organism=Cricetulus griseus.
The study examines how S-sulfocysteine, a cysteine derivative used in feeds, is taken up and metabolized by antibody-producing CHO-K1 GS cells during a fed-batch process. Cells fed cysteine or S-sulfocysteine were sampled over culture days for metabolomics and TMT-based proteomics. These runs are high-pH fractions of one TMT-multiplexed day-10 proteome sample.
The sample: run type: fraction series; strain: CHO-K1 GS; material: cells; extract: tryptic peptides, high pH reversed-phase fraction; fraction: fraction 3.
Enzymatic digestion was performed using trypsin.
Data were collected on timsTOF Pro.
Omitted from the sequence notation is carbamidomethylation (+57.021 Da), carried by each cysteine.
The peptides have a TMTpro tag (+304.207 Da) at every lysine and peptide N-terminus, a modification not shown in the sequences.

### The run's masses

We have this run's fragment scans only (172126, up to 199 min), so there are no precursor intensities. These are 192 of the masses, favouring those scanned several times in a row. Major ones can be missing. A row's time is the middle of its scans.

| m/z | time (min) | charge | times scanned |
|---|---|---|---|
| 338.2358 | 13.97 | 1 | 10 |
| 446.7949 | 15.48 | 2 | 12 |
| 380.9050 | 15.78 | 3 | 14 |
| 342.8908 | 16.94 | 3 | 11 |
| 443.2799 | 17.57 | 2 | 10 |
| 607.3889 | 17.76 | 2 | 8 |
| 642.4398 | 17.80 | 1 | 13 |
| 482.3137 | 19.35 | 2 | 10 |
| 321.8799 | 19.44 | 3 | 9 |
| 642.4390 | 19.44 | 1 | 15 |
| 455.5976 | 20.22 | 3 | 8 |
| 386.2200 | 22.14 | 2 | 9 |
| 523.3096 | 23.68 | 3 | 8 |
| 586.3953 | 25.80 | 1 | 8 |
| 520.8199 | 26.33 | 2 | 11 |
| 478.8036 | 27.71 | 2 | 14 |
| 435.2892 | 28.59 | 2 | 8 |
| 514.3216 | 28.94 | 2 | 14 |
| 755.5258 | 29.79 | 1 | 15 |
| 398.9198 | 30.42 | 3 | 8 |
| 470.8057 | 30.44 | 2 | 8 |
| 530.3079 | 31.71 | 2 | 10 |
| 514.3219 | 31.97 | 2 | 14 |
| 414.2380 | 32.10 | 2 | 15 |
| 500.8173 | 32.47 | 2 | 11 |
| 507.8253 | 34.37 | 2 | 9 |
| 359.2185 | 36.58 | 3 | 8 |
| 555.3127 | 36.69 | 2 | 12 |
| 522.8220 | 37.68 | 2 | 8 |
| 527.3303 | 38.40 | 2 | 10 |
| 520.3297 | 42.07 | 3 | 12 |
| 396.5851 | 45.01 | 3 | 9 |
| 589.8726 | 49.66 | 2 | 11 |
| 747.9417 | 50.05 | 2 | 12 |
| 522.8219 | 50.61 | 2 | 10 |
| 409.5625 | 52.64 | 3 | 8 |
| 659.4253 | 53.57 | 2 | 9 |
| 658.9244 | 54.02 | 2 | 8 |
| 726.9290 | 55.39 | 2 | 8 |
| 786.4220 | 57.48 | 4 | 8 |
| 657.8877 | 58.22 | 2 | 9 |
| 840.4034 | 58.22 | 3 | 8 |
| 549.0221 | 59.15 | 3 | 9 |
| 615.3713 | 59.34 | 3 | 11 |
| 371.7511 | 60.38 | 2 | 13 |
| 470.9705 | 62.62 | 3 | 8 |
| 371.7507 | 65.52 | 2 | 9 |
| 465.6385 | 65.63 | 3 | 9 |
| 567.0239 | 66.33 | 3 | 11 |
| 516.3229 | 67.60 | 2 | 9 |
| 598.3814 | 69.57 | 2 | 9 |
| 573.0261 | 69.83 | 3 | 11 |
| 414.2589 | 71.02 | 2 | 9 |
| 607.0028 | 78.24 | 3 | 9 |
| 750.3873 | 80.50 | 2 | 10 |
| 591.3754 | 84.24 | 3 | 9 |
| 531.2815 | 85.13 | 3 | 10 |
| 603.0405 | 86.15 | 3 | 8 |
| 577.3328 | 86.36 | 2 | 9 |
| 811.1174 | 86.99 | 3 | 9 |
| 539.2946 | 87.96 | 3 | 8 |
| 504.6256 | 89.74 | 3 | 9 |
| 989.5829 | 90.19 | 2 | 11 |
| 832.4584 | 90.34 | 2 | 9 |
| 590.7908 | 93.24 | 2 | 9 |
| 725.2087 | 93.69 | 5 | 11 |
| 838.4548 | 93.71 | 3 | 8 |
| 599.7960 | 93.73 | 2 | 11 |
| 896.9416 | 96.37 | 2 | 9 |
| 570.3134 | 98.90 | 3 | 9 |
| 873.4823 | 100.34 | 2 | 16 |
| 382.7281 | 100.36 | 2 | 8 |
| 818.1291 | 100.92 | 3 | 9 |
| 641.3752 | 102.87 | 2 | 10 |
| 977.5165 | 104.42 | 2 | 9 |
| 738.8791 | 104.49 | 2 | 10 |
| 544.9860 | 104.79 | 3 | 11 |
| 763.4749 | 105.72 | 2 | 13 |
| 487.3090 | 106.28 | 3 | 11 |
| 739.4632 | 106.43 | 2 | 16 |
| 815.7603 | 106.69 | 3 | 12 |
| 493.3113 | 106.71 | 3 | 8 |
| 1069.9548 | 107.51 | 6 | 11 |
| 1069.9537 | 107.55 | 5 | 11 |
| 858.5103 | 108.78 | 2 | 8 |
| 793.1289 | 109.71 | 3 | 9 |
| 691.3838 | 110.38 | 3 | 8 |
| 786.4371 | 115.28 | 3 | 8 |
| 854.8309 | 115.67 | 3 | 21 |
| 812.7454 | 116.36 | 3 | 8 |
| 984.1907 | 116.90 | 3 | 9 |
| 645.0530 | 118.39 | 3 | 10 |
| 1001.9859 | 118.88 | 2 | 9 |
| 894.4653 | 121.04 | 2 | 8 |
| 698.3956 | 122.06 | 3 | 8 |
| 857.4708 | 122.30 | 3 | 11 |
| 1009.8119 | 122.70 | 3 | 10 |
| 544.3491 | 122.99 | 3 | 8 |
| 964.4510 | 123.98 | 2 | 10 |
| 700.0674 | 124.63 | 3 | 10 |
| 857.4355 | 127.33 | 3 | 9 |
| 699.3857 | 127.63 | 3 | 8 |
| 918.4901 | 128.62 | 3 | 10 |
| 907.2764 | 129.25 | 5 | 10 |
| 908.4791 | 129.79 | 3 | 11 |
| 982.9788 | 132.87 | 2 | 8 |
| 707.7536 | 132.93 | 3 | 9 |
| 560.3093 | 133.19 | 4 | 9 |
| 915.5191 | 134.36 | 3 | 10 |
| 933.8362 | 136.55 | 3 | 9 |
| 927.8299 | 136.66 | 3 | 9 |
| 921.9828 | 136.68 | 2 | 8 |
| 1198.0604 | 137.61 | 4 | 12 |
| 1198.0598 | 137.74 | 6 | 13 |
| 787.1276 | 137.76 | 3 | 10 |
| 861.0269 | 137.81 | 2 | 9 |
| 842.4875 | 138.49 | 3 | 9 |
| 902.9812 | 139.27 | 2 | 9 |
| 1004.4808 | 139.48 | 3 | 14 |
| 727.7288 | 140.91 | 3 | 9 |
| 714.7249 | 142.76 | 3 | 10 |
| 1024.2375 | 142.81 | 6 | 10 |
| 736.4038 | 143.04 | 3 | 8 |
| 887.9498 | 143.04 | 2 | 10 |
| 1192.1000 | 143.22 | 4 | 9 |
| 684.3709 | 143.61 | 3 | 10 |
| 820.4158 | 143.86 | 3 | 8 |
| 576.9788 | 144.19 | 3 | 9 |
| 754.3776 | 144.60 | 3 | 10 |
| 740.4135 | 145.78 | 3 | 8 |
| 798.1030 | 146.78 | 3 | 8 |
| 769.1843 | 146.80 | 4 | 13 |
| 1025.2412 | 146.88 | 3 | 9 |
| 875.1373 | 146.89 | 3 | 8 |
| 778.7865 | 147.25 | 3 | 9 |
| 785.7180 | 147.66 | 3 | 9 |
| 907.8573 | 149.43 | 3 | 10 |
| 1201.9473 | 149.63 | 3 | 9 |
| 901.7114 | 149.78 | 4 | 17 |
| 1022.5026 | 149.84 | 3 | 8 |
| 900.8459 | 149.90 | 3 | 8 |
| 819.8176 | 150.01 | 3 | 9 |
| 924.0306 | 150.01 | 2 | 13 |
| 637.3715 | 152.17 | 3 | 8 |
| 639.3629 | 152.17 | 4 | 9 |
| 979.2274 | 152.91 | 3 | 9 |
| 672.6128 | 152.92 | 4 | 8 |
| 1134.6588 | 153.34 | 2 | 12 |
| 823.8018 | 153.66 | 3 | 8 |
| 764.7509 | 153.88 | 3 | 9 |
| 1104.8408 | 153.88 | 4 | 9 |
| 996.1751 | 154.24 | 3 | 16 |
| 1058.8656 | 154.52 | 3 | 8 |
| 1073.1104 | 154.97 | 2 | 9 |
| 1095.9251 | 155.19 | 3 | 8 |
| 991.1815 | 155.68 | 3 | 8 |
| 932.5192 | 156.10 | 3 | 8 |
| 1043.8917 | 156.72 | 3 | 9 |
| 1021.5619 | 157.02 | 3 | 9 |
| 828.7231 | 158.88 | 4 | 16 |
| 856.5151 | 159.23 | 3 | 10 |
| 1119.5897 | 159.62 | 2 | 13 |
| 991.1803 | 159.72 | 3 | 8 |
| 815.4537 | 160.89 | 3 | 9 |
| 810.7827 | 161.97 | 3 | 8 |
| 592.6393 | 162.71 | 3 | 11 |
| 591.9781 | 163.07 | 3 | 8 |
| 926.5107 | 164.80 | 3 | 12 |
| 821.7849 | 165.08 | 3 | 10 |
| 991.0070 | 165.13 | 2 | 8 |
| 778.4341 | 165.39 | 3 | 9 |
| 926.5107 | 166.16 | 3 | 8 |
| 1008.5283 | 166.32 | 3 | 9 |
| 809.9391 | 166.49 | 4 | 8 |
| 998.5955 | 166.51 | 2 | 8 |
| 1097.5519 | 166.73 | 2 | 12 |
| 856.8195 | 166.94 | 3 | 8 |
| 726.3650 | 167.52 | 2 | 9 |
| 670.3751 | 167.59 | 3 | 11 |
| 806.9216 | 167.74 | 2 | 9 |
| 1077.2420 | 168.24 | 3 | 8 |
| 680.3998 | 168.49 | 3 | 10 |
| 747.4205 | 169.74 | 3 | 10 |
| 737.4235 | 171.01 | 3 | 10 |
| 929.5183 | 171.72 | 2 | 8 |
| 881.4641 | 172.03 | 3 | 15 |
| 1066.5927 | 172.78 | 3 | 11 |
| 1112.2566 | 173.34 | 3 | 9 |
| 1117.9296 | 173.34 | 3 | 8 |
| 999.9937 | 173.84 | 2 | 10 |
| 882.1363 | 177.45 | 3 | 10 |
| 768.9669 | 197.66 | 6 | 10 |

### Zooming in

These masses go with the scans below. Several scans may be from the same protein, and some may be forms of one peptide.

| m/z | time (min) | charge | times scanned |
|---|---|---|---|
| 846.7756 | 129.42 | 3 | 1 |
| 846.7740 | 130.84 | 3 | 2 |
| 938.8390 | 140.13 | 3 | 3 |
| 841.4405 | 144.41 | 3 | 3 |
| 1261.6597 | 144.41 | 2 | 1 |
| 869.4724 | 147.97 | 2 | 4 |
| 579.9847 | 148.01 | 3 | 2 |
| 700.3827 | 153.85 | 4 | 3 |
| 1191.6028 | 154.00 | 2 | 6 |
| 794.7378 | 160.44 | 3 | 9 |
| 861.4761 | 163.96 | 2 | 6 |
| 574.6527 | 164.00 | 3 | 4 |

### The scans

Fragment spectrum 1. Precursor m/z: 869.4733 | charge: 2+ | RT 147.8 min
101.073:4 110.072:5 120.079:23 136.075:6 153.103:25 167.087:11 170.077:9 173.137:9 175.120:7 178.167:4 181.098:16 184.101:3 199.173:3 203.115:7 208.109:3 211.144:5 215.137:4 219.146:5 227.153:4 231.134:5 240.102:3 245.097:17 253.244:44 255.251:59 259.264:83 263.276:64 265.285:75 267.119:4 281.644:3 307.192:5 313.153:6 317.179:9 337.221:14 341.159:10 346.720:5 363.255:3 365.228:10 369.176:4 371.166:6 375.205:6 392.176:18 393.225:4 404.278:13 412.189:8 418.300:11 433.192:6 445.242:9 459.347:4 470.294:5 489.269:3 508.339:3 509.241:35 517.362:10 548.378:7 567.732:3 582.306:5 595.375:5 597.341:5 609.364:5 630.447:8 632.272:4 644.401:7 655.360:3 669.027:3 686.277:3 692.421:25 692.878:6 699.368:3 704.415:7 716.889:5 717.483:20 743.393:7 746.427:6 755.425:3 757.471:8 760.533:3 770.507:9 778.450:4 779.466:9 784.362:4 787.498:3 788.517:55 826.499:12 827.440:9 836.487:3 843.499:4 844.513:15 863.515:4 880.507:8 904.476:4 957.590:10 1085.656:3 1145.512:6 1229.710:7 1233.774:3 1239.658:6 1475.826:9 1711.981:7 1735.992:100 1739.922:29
Leading candidate: VIISAPSADAPM[Oxidation]FV, 75%; alternatively VILSAPSADAPM[Oxidation]FV, 25%
Leucine and isoleucine cannot be told apart here.
Annotation (top candidate): 120.079 = imm. F | 404.278 = b1 | 412.189 = y3 | 445.242 = y4-CH4SO | 509.241 = y4 | 517.362 = b2 | 630.447 = b3 | 717.483 = b4 | 770.507 = b5-H2O | 788.517 = b5 | 1229.710 = b10

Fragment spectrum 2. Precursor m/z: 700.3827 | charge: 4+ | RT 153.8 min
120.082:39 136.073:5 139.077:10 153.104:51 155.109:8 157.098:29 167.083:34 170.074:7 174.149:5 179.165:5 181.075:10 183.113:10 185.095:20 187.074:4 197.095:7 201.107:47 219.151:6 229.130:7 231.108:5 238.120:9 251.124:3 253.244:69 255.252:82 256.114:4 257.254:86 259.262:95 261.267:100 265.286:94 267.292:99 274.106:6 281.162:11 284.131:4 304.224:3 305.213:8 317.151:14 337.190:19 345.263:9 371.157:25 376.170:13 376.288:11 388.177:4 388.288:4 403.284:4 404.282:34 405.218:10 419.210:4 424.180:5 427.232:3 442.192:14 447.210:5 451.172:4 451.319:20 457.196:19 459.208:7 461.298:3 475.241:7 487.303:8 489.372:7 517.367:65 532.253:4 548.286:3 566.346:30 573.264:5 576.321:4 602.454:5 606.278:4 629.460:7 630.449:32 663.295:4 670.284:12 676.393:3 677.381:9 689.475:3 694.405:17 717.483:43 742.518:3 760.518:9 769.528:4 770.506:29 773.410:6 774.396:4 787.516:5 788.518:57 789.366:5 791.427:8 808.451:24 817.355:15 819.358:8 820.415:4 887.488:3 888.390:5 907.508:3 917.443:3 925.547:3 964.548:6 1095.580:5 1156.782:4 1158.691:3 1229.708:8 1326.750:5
Leading candidate: VIISAPSADAPMFVMGVNQDK, 99%
Annotation: 120.082 = imm. F | 305.213 = cleaved tag | 371.157 = int. PSAD | 376.170 = int. PMF | 376.288 = a1 | 404.282 = b1 | 442.192 = int. PSADA | 451.319 = y1 | 489.372 = a2 | 517.367 = b2 | 548.286 = y7^2 | 566.346 = y2 | 602.454 = a3 | 606.278 = int. PMFVM | 630.449 = b3 | 663.295 = int. PMFVMG | 676.393 = y3-H2O | 677.381 = y3-NH3 | 694.405 = y3 | 717.483 = b4 | 770.506 = b5-H2O | 788.518 = b5 | 791.427 = y4-NH3 | 808.451 = y4 | 907.508 = y5 | 964.548 = y6 | 1095.580 = y7 | 1229.708 = b10 | 1326.750 = b11

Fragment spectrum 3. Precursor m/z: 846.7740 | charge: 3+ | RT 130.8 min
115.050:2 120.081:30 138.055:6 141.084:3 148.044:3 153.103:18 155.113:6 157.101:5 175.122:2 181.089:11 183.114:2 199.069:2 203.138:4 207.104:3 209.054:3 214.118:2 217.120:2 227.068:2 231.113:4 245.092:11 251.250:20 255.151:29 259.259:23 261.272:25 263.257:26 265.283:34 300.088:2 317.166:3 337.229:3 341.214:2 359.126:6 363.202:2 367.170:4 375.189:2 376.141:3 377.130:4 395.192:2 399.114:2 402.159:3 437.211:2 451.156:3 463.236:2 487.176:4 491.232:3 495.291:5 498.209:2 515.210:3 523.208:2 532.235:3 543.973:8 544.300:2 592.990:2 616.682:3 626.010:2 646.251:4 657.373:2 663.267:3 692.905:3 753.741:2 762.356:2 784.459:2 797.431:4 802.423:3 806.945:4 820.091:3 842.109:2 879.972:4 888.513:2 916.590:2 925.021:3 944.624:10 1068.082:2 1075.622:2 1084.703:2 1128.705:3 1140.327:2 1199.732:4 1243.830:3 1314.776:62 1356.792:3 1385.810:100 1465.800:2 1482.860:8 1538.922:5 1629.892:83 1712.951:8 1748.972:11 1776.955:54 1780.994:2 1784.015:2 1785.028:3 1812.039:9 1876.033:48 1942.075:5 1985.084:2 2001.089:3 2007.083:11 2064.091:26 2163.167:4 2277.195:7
Leading candidate: RVIISAPSADAPM[Oxidation]FVMGVNQD, 90%; alternatively RVIISAPSADAP[Oxidation]MFVMGVNQD, 5%
Positional isomers that this scan does not fully resolve.
Annotation (top candidate): 120.081 = imm. F | 214.118 = int. VN | 359.126 = y3-NH3 | 376.141 = y3 | 491.232 = int. PM[Oxidation]FV | 515.210 = y5-NH3 | 532.235 = y5 | 646.251 = y6-NH3 | 663.267 = y6 | 762.356 = y7 | 806.945 = b13-NH3^2 | 879.972 = b14-H2O^2 | 944.624 = b6 | 1128.705 = b8 | 1199.732 = b9 | 1314.776 = b10 | 1385.810 = b11 | 1482.860 = b12 | 1629.892 = b13 | 1748.972 = a14 | 1776.955 = b14 | 1812.039 = b15-CH4SO | 1876.033 = b15 | 2007.083 = b16 | 2064.091 = b17 | 2163.167 = b18 | 2277.195 = b19

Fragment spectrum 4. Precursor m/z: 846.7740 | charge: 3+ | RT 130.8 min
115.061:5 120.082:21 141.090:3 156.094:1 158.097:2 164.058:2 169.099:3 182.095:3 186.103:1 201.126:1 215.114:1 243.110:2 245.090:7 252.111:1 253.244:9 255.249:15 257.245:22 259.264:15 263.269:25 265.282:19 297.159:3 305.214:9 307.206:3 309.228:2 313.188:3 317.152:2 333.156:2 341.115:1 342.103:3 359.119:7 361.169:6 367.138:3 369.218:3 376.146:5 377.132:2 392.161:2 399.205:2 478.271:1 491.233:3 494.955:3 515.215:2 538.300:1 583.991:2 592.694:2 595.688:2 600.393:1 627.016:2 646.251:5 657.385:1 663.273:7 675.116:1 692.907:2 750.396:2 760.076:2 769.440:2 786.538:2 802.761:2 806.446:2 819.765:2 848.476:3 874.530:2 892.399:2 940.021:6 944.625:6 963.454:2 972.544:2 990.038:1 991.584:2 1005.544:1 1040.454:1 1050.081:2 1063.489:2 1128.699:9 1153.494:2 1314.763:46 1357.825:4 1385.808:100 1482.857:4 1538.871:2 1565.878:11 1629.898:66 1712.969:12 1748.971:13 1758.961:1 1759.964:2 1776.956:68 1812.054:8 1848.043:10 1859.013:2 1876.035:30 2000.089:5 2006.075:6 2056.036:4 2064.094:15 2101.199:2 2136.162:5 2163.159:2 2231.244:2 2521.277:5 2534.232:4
The same precursor as scan 3 and at about the same time. The peaks in common include that scan's b12, b13, b14, b15, b17, b18, y3 and y6.
Leading candidate: RVIISAPSADAPM[Oxidation]FVMGVNQD, 55%; alternatively RVIISAPSADAP[Oxidation]MFVMGVNQD, 45%
Positional isomers that this scan does not fully resolve.
Annotation (top candidate): 120.082 = imm. F | 215.114 = int. NQ-CO | 243.110 = int. NQ | 305.214 = cleaved tag | 359.119 = y3-NH3 | 376.146 = y3 | 392.161 = int. PM[Oxidation]F | 491.233 = int. PM[Oxidation]FV | 515.215 = y5-NH3 | 646.251 = y6-NH3 | 663.273 = y6 | 786.538 = b4 | 806.446 = b13-H2O^2 | 892.399 = y8-NH3 | 944.625 = b6 | 1128.699 = b8 | 1153.494 = y10 | 1314.763 = b10 | 1385.808 = b11 | 1482.857 = b12 | 1629.898 = b13 | 1712.969 = b14-CH4SO | 1748.971 = a14 | 1758.961 = b14-H2O | 1759.964 = b14-NH3 | 1776.956 = b14 | 1848.043 = a15 | 1859.013 = b15-NH3 | 1876.035 = b15 | 2000.089 = b17-CH4SO | 2064.094 = b17 | 2163.159 = b18

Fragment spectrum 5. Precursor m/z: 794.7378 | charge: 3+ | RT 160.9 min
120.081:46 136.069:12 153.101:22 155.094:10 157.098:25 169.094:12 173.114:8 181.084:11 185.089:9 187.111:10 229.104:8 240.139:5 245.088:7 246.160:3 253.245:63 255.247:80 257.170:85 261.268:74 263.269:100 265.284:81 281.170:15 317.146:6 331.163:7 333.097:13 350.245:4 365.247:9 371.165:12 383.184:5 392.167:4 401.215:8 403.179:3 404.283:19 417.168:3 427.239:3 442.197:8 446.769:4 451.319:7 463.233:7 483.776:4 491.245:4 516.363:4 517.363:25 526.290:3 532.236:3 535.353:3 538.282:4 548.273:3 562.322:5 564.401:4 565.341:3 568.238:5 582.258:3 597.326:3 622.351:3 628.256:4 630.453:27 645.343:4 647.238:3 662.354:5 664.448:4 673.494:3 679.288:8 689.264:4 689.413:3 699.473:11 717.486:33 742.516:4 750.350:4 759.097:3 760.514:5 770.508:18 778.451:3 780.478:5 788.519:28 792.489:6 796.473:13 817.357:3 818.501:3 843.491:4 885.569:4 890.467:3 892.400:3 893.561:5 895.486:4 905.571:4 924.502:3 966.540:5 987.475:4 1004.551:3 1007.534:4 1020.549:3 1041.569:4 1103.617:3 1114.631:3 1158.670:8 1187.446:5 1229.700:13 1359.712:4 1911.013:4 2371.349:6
Compared with scan 3, the neutral mass is about 156.11 Da lighter. The peaks in common include scan 3's y5. Shifted by that mass: scan 3's b6 to 788.519 (b5 here), b10 to 1158.670 (b9 here), b11 to 1229.700 (b10 here).
Leading candidate: VIISAPSADAPM[Oxidation]FVMGVNQD, 50%; alternatively VIISAPSADAPMFVM[Oxidation]GVNQD, 30%; alternatively VIISAPSADAP[Oxidation]MFVMGVNQD, 5%
Positional isomers that this scan does not fully resolve.
Annotation (top candidate): 120.081 = imm. F | 392.167 = int. PM[Oxidation]F | 404.283 = b1 | 517.363 = b2 | 532.236 = y5 | 630.453 = b3 | 699.473 = b4-H2O | 717.486 = b4 | 770.508 = b5-H2O | 788.519 = b5 | 885.569 = b6 | 892.400 = y8-NH3 | 1158.670 = b9 | 1229.700 = b10

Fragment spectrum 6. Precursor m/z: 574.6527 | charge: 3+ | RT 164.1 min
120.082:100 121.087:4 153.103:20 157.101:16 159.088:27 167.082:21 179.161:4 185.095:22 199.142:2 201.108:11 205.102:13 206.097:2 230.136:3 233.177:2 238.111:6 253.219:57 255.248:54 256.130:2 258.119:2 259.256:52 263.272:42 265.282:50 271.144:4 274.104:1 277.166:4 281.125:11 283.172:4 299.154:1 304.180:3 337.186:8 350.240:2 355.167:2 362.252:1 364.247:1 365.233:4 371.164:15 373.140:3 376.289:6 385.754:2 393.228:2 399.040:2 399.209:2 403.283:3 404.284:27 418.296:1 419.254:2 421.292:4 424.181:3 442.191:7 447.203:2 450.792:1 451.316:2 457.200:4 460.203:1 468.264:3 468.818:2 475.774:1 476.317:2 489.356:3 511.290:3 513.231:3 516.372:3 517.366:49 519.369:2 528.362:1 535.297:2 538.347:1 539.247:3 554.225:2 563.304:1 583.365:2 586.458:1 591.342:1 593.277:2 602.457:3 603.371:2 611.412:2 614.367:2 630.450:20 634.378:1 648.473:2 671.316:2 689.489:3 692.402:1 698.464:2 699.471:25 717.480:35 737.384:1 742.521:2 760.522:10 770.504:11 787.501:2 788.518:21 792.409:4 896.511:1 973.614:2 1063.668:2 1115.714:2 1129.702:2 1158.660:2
Against scan 2, this peptide measures about 1076.57 Da lighter. The peaks in common include scan 2's b1, b2, b3, b4 and b5.
Leading candidate: VIISAPSADAPMFV, 70%; alternatively VILSAPSADAPMFV, 20%
Leucine and isoleucine cannot be told apart here.
Annotation (top candidate): 120.082 = imm. F | 121.087 = imm. F+i | 256.130 = int. SAP | 274.104 = int. SAD | 376.289 = a1 | 404.284 = b1 | 442.191 = int. PSADA | 447.203 = int. APMF | 517.366 = b2 | 539.247 = int. PSADAP | 602.457 = a3 | 630.450 = b3 | 689.489 = a4 | 699.471 = b4-H2O | 717.480 = b4 | 760.522 = a5 | 770.504 = b5-H2O | 788.518 = b5 | 1158.660 = b9

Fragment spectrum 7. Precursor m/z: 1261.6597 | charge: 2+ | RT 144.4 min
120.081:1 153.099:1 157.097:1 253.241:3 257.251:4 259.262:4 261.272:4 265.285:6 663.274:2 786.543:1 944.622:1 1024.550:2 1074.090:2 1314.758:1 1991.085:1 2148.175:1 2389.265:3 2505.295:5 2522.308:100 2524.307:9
Compared with scan 3, the neutral mass is about 16.00 Da lighter. Shared peaks include scan 3's b6, b10 and y6. Moved by the same mass: scan 3's b16 to 1991.085.
Leading candidate: RVIISAPSADAPMFVMGVNQD, 90%
Annotation: 120.081 = imm. F | 663.274 = y6 | 786.543 = b4 | 944.622 = b6 | 1024.550 = b17^2 | 1074.090 = b18^2 | 1314.758 = b10 | 1991.085 = b16 | 2389.265 = b20 | 2522.308 = prec

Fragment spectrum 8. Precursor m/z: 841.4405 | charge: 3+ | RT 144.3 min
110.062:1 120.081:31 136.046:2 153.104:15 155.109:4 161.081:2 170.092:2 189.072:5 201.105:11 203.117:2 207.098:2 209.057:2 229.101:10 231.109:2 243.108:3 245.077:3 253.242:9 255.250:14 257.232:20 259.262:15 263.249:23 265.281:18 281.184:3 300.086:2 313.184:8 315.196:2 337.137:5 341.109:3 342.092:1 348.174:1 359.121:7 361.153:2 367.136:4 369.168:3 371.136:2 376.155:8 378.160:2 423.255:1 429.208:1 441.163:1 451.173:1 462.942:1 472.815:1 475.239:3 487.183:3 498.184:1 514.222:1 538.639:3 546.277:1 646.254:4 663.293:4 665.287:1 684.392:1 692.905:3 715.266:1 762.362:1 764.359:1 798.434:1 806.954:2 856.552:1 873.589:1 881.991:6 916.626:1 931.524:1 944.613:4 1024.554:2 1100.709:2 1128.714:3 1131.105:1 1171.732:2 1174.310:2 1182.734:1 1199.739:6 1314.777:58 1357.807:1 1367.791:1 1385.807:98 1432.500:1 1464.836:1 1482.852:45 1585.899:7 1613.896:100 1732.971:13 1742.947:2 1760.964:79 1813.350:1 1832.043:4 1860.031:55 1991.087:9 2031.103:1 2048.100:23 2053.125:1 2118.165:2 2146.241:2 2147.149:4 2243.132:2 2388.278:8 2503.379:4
Same neutral mass as scan 7, at another charge and at about the same time. Shared peaks include scan 7's b6, b10, b16 and b17^2.
Leading candidate: RVIISAPSADAPMFVMGVNQD, 99%
Annotation: 120.081 = imm. F | 201.105 = int. PM-CO | 229.101 = int. PM | 243.108 = int. NQ | 245.077 = y2-NH3 | 359.121 = y3-NH3 | 472.815 = b6^2 | 475.239 = int. PMFV | 514.222 = y5-H2O | 646.254 = y6-NH3 | 684.392 = b11-H2O^2 | 798.434 = b13-H2O^2 | 856.552 = b5-NH3 | 873.589 = b5 | 916.626 = a6 | 944.613 = b6 | 1024.554 = b17^2 | 1100.709 = a8 | 1128.714 = b8 | 1131.105 = b19^2 | 1182.734 = b9-NH3 | 1199.739 = b9 | 1314.777 = b10 | 1357.807 = a11 | 1367.791 = b11-H2O | 1385.807 = b11 | 1464.836 = b12-H2O | 1482.852 = b12 | 1585.899 = a13 | 1613.896 = b13 | 1732.971 = a14 | 1742.947 = b14-H2O | 1760.964 = b14 | 1832.043 = a15 | 1860.031 = b15 | 1991.087 = b16 | 2048.100 = b17 | 2147.149 = b18

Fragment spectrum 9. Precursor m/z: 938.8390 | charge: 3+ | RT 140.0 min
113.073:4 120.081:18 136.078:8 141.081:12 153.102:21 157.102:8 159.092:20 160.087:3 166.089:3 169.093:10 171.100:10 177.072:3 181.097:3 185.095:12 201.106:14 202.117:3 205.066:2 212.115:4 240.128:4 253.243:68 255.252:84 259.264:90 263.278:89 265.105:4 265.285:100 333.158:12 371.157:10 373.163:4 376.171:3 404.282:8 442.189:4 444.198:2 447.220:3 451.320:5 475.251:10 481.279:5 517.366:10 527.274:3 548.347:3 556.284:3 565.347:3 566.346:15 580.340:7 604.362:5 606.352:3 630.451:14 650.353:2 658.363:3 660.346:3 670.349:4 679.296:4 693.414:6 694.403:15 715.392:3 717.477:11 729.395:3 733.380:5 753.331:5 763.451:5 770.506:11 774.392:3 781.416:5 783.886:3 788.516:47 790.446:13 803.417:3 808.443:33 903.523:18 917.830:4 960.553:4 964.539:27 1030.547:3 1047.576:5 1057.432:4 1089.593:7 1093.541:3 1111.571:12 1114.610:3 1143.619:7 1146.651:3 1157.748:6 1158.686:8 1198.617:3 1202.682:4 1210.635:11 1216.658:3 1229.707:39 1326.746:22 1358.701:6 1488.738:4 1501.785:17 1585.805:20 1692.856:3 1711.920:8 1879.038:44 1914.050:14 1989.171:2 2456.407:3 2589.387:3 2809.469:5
Against scan 2, this peptide measures about 15.99 Da heavier. Shared peaks include scan 2's b5, b10, b11, y1, y2, y3, y4 and y6. Shifted by that mass, divided by the ion's charge: scan 2's y7 to 1111.571, y7^2 to 556.284.
Leading candidate: VIISAPSADAPMFVM[Oxidation]GVNQDK, 99%
Annotation: 120.081 = imm. F | 371.157 = int. PSAD | 376.171 = int. PMF | 404.282 = b1 | 442.189 = int. PSADA | 451.320 = y1 | 517.366 = b2 | 556.284 = y7^2 | 566.346 = y2 | 630.451 = b3 | 670.349 = y9-H2O^2 | 679.296 = int. PMFVM[Oxidation]G | 694.403 = y3 | 717.477 = b4 | 770.506 = b5-H2O | 788.516 = b5 | 790.446 = y4-H2O | 808.443 = y4 | 964.539 = y6 | 1047.576 = y7-CH4SO | 1111.571 = y7 | 1158.686 = b9 | 1210.635 = y8 | 1229.707 = b10 | 1326.746 = b11 | 1488.738 = y10 | 1585.805 = y11

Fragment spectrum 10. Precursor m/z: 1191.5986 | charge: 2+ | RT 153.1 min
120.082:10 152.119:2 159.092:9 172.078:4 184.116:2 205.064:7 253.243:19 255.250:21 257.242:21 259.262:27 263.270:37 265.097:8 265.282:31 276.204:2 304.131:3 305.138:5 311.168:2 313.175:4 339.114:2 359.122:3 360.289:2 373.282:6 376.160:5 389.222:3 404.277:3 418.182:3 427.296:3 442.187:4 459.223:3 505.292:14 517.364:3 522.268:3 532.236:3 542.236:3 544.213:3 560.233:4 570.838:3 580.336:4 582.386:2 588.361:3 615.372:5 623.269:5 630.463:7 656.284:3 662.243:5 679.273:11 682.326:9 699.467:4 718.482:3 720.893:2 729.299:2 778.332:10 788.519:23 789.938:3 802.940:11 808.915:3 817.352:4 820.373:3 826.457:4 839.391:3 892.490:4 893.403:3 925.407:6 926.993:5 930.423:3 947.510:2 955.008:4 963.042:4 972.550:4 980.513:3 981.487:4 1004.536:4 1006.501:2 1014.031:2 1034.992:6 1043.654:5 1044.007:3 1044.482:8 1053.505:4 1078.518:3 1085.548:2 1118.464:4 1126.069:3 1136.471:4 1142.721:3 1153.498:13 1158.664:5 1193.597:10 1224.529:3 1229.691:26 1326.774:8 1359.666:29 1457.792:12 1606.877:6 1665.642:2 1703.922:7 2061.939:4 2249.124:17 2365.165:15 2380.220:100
Relative to scan 3, the neutral mass is about 156.12 Da lighter. The peaks in common include scan 3's y5. Moved by the same mass: that scan's b6 to 788.519 (b5 here), b10 to 1158.664 (b9 here), b11 to 1229.691 (b10 here).
Leading candidate: VIISAPSADAPMFVM[Oxidation]GVNQD, 99%
Annotation: 120.082 = imm. F | 304.131 = int. VM[Oxidation]G | 359.122 = y3-NH3 | 404.277 = b1 | 517.364 = b2 | 532.236 = y5 | 630.463 = b3 | 662.243 = y6-NH3 | 679.273 = y6 | 699.467 = b4-H2O | 778.332 = y7 | 788.519 = b5 | 925.407 = y8 | 1043.654 = b8 | 1136.471 = y10-NH3 | 1153.498 = y10 | 1158.664 = b9 | 1224.529 = y11 | 1229.691 = b10 | 1326.774 = b11 | 1457.792 = b12 | 1703.922 = b14 | 2249.124 = b19

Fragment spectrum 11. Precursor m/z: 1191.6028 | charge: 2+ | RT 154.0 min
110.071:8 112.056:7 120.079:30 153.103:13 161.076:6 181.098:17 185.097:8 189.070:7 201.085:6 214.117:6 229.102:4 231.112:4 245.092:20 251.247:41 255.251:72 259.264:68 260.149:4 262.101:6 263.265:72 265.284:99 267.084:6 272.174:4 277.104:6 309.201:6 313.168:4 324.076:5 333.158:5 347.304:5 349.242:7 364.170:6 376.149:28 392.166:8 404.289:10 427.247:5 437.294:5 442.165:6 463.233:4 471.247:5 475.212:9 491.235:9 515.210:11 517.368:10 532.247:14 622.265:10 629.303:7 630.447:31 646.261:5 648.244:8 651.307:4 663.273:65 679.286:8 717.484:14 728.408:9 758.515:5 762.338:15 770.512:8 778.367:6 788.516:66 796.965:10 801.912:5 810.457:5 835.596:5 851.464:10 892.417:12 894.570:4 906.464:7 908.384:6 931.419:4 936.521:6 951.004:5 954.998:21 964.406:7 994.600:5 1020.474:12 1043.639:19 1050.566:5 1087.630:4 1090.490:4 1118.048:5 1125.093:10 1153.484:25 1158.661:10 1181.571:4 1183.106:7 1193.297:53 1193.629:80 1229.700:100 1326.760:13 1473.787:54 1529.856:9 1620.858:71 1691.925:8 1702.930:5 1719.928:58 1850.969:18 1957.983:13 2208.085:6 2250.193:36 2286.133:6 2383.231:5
The same precursor as scan 10. A modification may sit on another residue here, which would move the fragments between the two sites. Recurring here: scan 10's b2, b5, b8, b9, b10, b11 and y10.
Leading candidate: VIISAPSADAPM[Oxidation]FVMGVNQD, 95%; alternatively VIISAPSADAP[Oxidation]MFVMGVNQD, 5%
Positional isomers that this scan does not fully resolve.
Annotation (top candidate): 120.079 = imm. F | 189.070 = int. MG | 214.117 = int. VN | 245.092 = int. PM[Oxidation] | 262.101 = y2 | 376.149 = y3 | 404.289 = b1 | 475.212 = y4 | 515.210 = y5-NH3 | 517.368 = b2 | 622.265 = int. PM[Oxidation]FVM | 630.447 = b3 | 663.273 = y6 | 679.286 = int. PM[Oxidation]FVMG | 717.484 = b4 | 762.338 = y7 | 770.512 = b5-H2O | 788.516 = b5 | 1043.639 = b8 | 1153.484 = y10 | 1158.661 = b9 | 1183.106 = prec-NH3^2 | 1229.700 = b10 | 1326.760 = b11 | 1473.787 = b12 | 1620.858 = b13 | 1691.925 = a14 | 1719.928 = b14 | 1850.969 = b15

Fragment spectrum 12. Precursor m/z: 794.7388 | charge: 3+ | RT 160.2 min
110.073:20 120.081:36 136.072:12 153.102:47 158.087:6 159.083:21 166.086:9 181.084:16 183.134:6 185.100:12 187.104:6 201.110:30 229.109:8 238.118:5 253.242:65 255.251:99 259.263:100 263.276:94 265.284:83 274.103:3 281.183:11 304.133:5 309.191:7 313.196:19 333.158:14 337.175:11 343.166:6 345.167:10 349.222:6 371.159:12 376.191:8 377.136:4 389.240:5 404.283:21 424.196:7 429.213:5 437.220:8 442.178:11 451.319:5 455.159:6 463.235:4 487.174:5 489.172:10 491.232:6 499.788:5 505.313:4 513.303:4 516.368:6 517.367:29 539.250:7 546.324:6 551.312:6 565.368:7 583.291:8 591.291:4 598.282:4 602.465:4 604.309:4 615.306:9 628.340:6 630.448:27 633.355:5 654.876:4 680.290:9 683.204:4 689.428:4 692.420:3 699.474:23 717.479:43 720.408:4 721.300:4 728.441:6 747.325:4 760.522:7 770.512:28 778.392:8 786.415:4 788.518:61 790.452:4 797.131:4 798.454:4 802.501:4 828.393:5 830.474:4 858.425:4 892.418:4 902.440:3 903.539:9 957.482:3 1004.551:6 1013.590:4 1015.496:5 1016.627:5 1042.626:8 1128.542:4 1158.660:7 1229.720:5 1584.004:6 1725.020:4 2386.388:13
Leading candidate: VIISAPSADAPM[Oxidation]FVMGVNQD, 30%; alternatively VIISAPSADAPMFVM[Oxidation]GVNQD, 20%
Positional isomers that this scan does not fully resolve.
Annotation (top candidate): 120.081 = imm. F | 274.103 = int. SAD | 404.283 = b1 | 491.232 = int. PM[Oxidation]FV | 517.367 = b2 | 602.465 = a3 | 630.448 = b3 | 699.474 = b4-H2O | 717.479 = b4 | 760.522 = a5 | 770.512 = b5-H2O | 788.518 = b5 | 1158.660 = b9 | 1229.720 = b10

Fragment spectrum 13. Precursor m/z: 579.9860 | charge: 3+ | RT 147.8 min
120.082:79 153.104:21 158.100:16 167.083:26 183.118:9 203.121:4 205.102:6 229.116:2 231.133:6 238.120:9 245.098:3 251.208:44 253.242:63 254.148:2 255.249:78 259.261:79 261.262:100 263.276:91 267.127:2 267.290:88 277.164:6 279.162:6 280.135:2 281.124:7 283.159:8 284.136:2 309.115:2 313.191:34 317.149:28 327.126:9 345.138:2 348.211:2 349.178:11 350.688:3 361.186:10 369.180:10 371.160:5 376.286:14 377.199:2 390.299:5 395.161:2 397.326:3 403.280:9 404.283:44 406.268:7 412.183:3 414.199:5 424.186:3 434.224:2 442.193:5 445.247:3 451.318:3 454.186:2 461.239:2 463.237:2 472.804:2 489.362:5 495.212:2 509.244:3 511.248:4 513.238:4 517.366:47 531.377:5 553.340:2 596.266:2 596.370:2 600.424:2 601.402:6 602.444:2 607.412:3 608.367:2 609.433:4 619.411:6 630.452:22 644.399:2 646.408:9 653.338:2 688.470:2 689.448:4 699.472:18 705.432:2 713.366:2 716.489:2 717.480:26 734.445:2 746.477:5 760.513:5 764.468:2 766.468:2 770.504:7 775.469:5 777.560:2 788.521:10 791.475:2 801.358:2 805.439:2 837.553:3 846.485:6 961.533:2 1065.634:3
Relative to scan 10, this peptide measures about 644.25 Da lighter. Shared peaks include that scan's b1, b2, b3 and b5. Shifted by that mass: scan 10's y10 to 509.244 (y4 here).
Leading candidate: VIISAPSADAPM[Oxidation]FV, 75%; alternatively VILSAPSADAPM[Oxidation]FV, 25%
Leucine and isoleucine cannot be told apart here.
Annotation (top candidate): 120.082 = imm. F | 345.138 = int. SADA | 376.286 = a1 | 404.283 = b1 | 442.193 = int. PSADA | 445.247 = y4-CH4SO | 509.244 = y4 | 517.366 = b2 | 630.452 = b3 | 699.472 = b4-H2O | 717.480 = b4 | 770.504 = b5-H2O | 788.521 = b5

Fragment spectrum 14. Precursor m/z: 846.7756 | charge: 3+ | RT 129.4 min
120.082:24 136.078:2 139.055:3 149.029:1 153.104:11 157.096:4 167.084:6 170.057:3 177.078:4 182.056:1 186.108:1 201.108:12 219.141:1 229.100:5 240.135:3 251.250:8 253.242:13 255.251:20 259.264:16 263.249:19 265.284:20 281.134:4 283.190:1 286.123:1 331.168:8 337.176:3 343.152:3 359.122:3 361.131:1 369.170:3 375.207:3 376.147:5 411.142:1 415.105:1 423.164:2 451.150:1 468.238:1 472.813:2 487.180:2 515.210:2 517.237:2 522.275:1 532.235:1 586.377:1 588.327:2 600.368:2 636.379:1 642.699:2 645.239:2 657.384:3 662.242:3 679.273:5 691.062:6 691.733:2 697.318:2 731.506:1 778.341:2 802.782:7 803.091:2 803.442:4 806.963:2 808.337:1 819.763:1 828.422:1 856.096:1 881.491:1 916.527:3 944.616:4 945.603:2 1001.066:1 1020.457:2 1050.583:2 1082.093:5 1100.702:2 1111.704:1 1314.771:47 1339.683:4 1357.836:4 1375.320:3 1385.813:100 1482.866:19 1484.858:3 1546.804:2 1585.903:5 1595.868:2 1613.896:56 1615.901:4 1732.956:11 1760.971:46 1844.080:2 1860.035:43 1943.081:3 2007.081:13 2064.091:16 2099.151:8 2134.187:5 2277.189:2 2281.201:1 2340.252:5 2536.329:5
Same precursor as scan 3. A modification may sit on another residue here, which would move the fragments between the two sites. The peaks in common include scan 3's b10, b11, b12, b16, b17, b19, y3 and y5.
Leading candidate: RVIISAPSADAPMFVM[Oxidation]GVNQD, 99%
Annotation: 120.082 = imm. F | 157.096 = int. GV | 229.100 = int. PM | 359.122 = y3-NH3 | 376.147 = y3 | 472.813 = b6^2 | 515.210 = y5-NH3 | 532.235 = y5 | 600.368 = b9^2 | 662.242 = y6-NH3 | 679.273 = y6 | 778.341 = y7 | 944.616 = b6 | 1082.093 = b18^2 | 1314.771 = b10 | 1385.813 = b11 | 1482.866 = b12 | 1585.903 = a13 | 1595.868 = b13-H2O | 1613.896 = b13 | 1760.971 = b14 | 1860.035 = b15 | 1943.081 = b16-CH4SO | 2007.081 = b16 | 2064.091 = b17 | 2277.189 = b19

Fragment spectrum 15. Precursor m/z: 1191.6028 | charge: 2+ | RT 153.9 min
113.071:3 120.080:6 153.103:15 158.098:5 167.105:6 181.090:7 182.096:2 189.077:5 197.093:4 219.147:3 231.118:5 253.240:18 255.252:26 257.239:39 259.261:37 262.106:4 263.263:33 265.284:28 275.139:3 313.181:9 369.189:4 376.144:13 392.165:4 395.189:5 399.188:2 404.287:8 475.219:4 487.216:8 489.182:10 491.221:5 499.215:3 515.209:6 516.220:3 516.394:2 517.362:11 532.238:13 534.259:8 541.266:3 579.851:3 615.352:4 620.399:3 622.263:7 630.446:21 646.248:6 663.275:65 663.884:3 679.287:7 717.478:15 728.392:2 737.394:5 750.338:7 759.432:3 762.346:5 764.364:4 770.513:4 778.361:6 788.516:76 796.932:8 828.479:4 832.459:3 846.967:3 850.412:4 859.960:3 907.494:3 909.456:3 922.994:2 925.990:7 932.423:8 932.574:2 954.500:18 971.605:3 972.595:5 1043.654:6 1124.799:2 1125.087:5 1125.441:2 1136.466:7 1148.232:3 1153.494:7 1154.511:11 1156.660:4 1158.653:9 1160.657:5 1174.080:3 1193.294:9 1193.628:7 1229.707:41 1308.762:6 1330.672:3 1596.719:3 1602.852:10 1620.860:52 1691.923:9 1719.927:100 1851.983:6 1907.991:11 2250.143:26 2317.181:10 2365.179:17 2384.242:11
Same precursor as scan 11 and at about the same time. The peaks in common include scan 11's b13, b14, y2, y3, y4, y6, y7 and y10.
Leading candidate: VIISAPSADAPM[Oxidation]FVMGVNQD, 95%
Annotation: 120.080 = imm. F | 231.118 = int. VM | 262.106 = y2 | 376.144 = y3 | 392.165 = int. PM[Oxidation]F | 404.287 = b1 | 475.219 = y4 | 515.209 = y5-NH3 | 517.362 = b2 | 532.238 = y5 | 630.446 = b3 | 646.248 = y6-NH3 | 663.275 = y6 | 717.478 = b4 | 762.346 = y7 | 770.513 = b5-H2O | 788.516 = b5 | 972.595 = b7 | 1043.654 = b8 | 1136.466 = y10-NH3 | 1153.494 = y10 | 1158.653 = b9 | 1229.707 = b10 | 1308.762 = b11-H2O | 1602.852 = b13-H2O | 1620.860 = b13 | 1691.923 = a14 | 1719.927 = b14 | 1907.991 = b16

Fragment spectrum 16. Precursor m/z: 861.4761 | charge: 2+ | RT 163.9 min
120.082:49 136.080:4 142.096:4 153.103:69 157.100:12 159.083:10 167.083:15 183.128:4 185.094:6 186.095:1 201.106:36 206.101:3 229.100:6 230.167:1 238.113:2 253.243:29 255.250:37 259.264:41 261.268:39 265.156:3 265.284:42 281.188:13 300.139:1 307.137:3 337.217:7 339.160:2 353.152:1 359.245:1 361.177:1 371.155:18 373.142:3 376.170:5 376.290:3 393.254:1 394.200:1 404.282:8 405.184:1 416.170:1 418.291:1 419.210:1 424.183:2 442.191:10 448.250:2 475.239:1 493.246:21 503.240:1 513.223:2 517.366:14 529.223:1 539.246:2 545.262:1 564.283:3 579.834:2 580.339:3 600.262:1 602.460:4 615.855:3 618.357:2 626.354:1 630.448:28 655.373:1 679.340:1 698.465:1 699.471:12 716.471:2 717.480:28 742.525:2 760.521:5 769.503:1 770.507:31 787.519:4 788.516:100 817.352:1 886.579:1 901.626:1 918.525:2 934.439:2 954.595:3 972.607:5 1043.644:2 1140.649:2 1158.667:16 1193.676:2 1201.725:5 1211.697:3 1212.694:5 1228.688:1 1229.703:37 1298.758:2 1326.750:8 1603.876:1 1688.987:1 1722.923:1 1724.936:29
Against scan 2, this peptide measures about 1076.56 Da lighter. The peaks in common include scan 2's b1, b2, b3, b4, b5, b10 and b11.
Leading candidate: VIISAPSADAPMFV, 75%; alternatively VILSAPSADAPMFV, 25%
Leucine and isoleucine cannot be told apart here.
Annotation (top candidate): 120.082 = imm. F | 201.106 = int. PM-CO | 229.100 = int. PM | 265.156 = y2 | 300.139 = int. APM | 371.155 = int. PSAD | 376.170 = int. PMF | 376.290 = a1 | 404.282 = b1 | 442.191 = int. PSADA | 475.239 = y4-H2O | 493.246 = y4 | 517.366 = b2 | 539.246 = int. PSADAP | 564.283 = y5 | 602.460 = a3 | 630.448 = b3 | 699.471 = b4-H2O | 717.480 = b4 | 760.521 = a5 | 770.507 = b5-H2O | 788.516 = b5 | 934.439 = y9 | 954.595 = b7-H2O | 972.607 = b7 | 1043.644 = b8 | 1140.649 = b9-H2O | 1158.667 = b9 | 1211.697 = b10-H2O | 1212.694 = b10-H2O+i | 1229.703 = b10 | 1298.758 = a11 | 1326.750 = b11

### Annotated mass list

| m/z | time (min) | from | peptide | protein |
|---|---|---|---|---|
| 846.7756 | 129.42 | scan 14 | RVIISAPSADAPMFVM[Oxidation]GVNQD | GAPDH |
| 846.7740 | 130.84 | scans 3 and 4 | RVIISAPSADAPM[Oxidation]FVMGVNQD (site uncertain) | GAPDH |
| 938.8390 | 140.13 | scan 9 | VIISAPSADAPMFVM[Oxidation]GVNQDK | GAPDH |
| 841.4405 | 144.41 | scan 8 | RVIISAPSADAPMFVMGVNQD | GAPDH |
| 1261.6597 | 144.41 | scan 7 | RVIISAPSADAPMFVMGVNQD | GAPDH |
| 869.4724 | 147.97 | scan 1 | VIISAPSADAPM[Oxidation]FV (I or L uncertain) | GAPDH |
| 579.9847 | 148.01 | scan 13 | VIISAPSADAPM[Oxidation]FV (I or L uncertain) | GAPDH |
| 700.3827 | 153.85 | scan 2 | VIISAPSADAPMFVMGVNQDK | GAPDH |
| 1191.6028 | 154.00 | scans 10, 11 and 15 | VIISAPSADAPMFVM[Oxidation]GVNQD | GAPDH |
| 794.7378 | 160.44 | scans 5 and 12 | VIISAPSADAPM[Oxidation]FVMGVNQD (site uncertain) | GAPDH |
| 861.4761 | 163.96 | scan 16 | VIISAPSADAPMFV (I or L uncertain) | GAPDH |
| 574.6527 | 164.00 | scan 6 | VIISAPSADAPMFV (I or L uncertain) | GAPDH |

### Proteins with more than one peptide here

- Scans 1, 2, 3, 4, 5, 6, 7, 8, 9, 10, 11, 13, 14, 15 and 16: 4 peptides of Glyceraldehyde-3-phosphate dehydrogenase (GAPDH, P17244). These scans cover residues 116-137 of its 333 residues. Scan 12 may belong here too.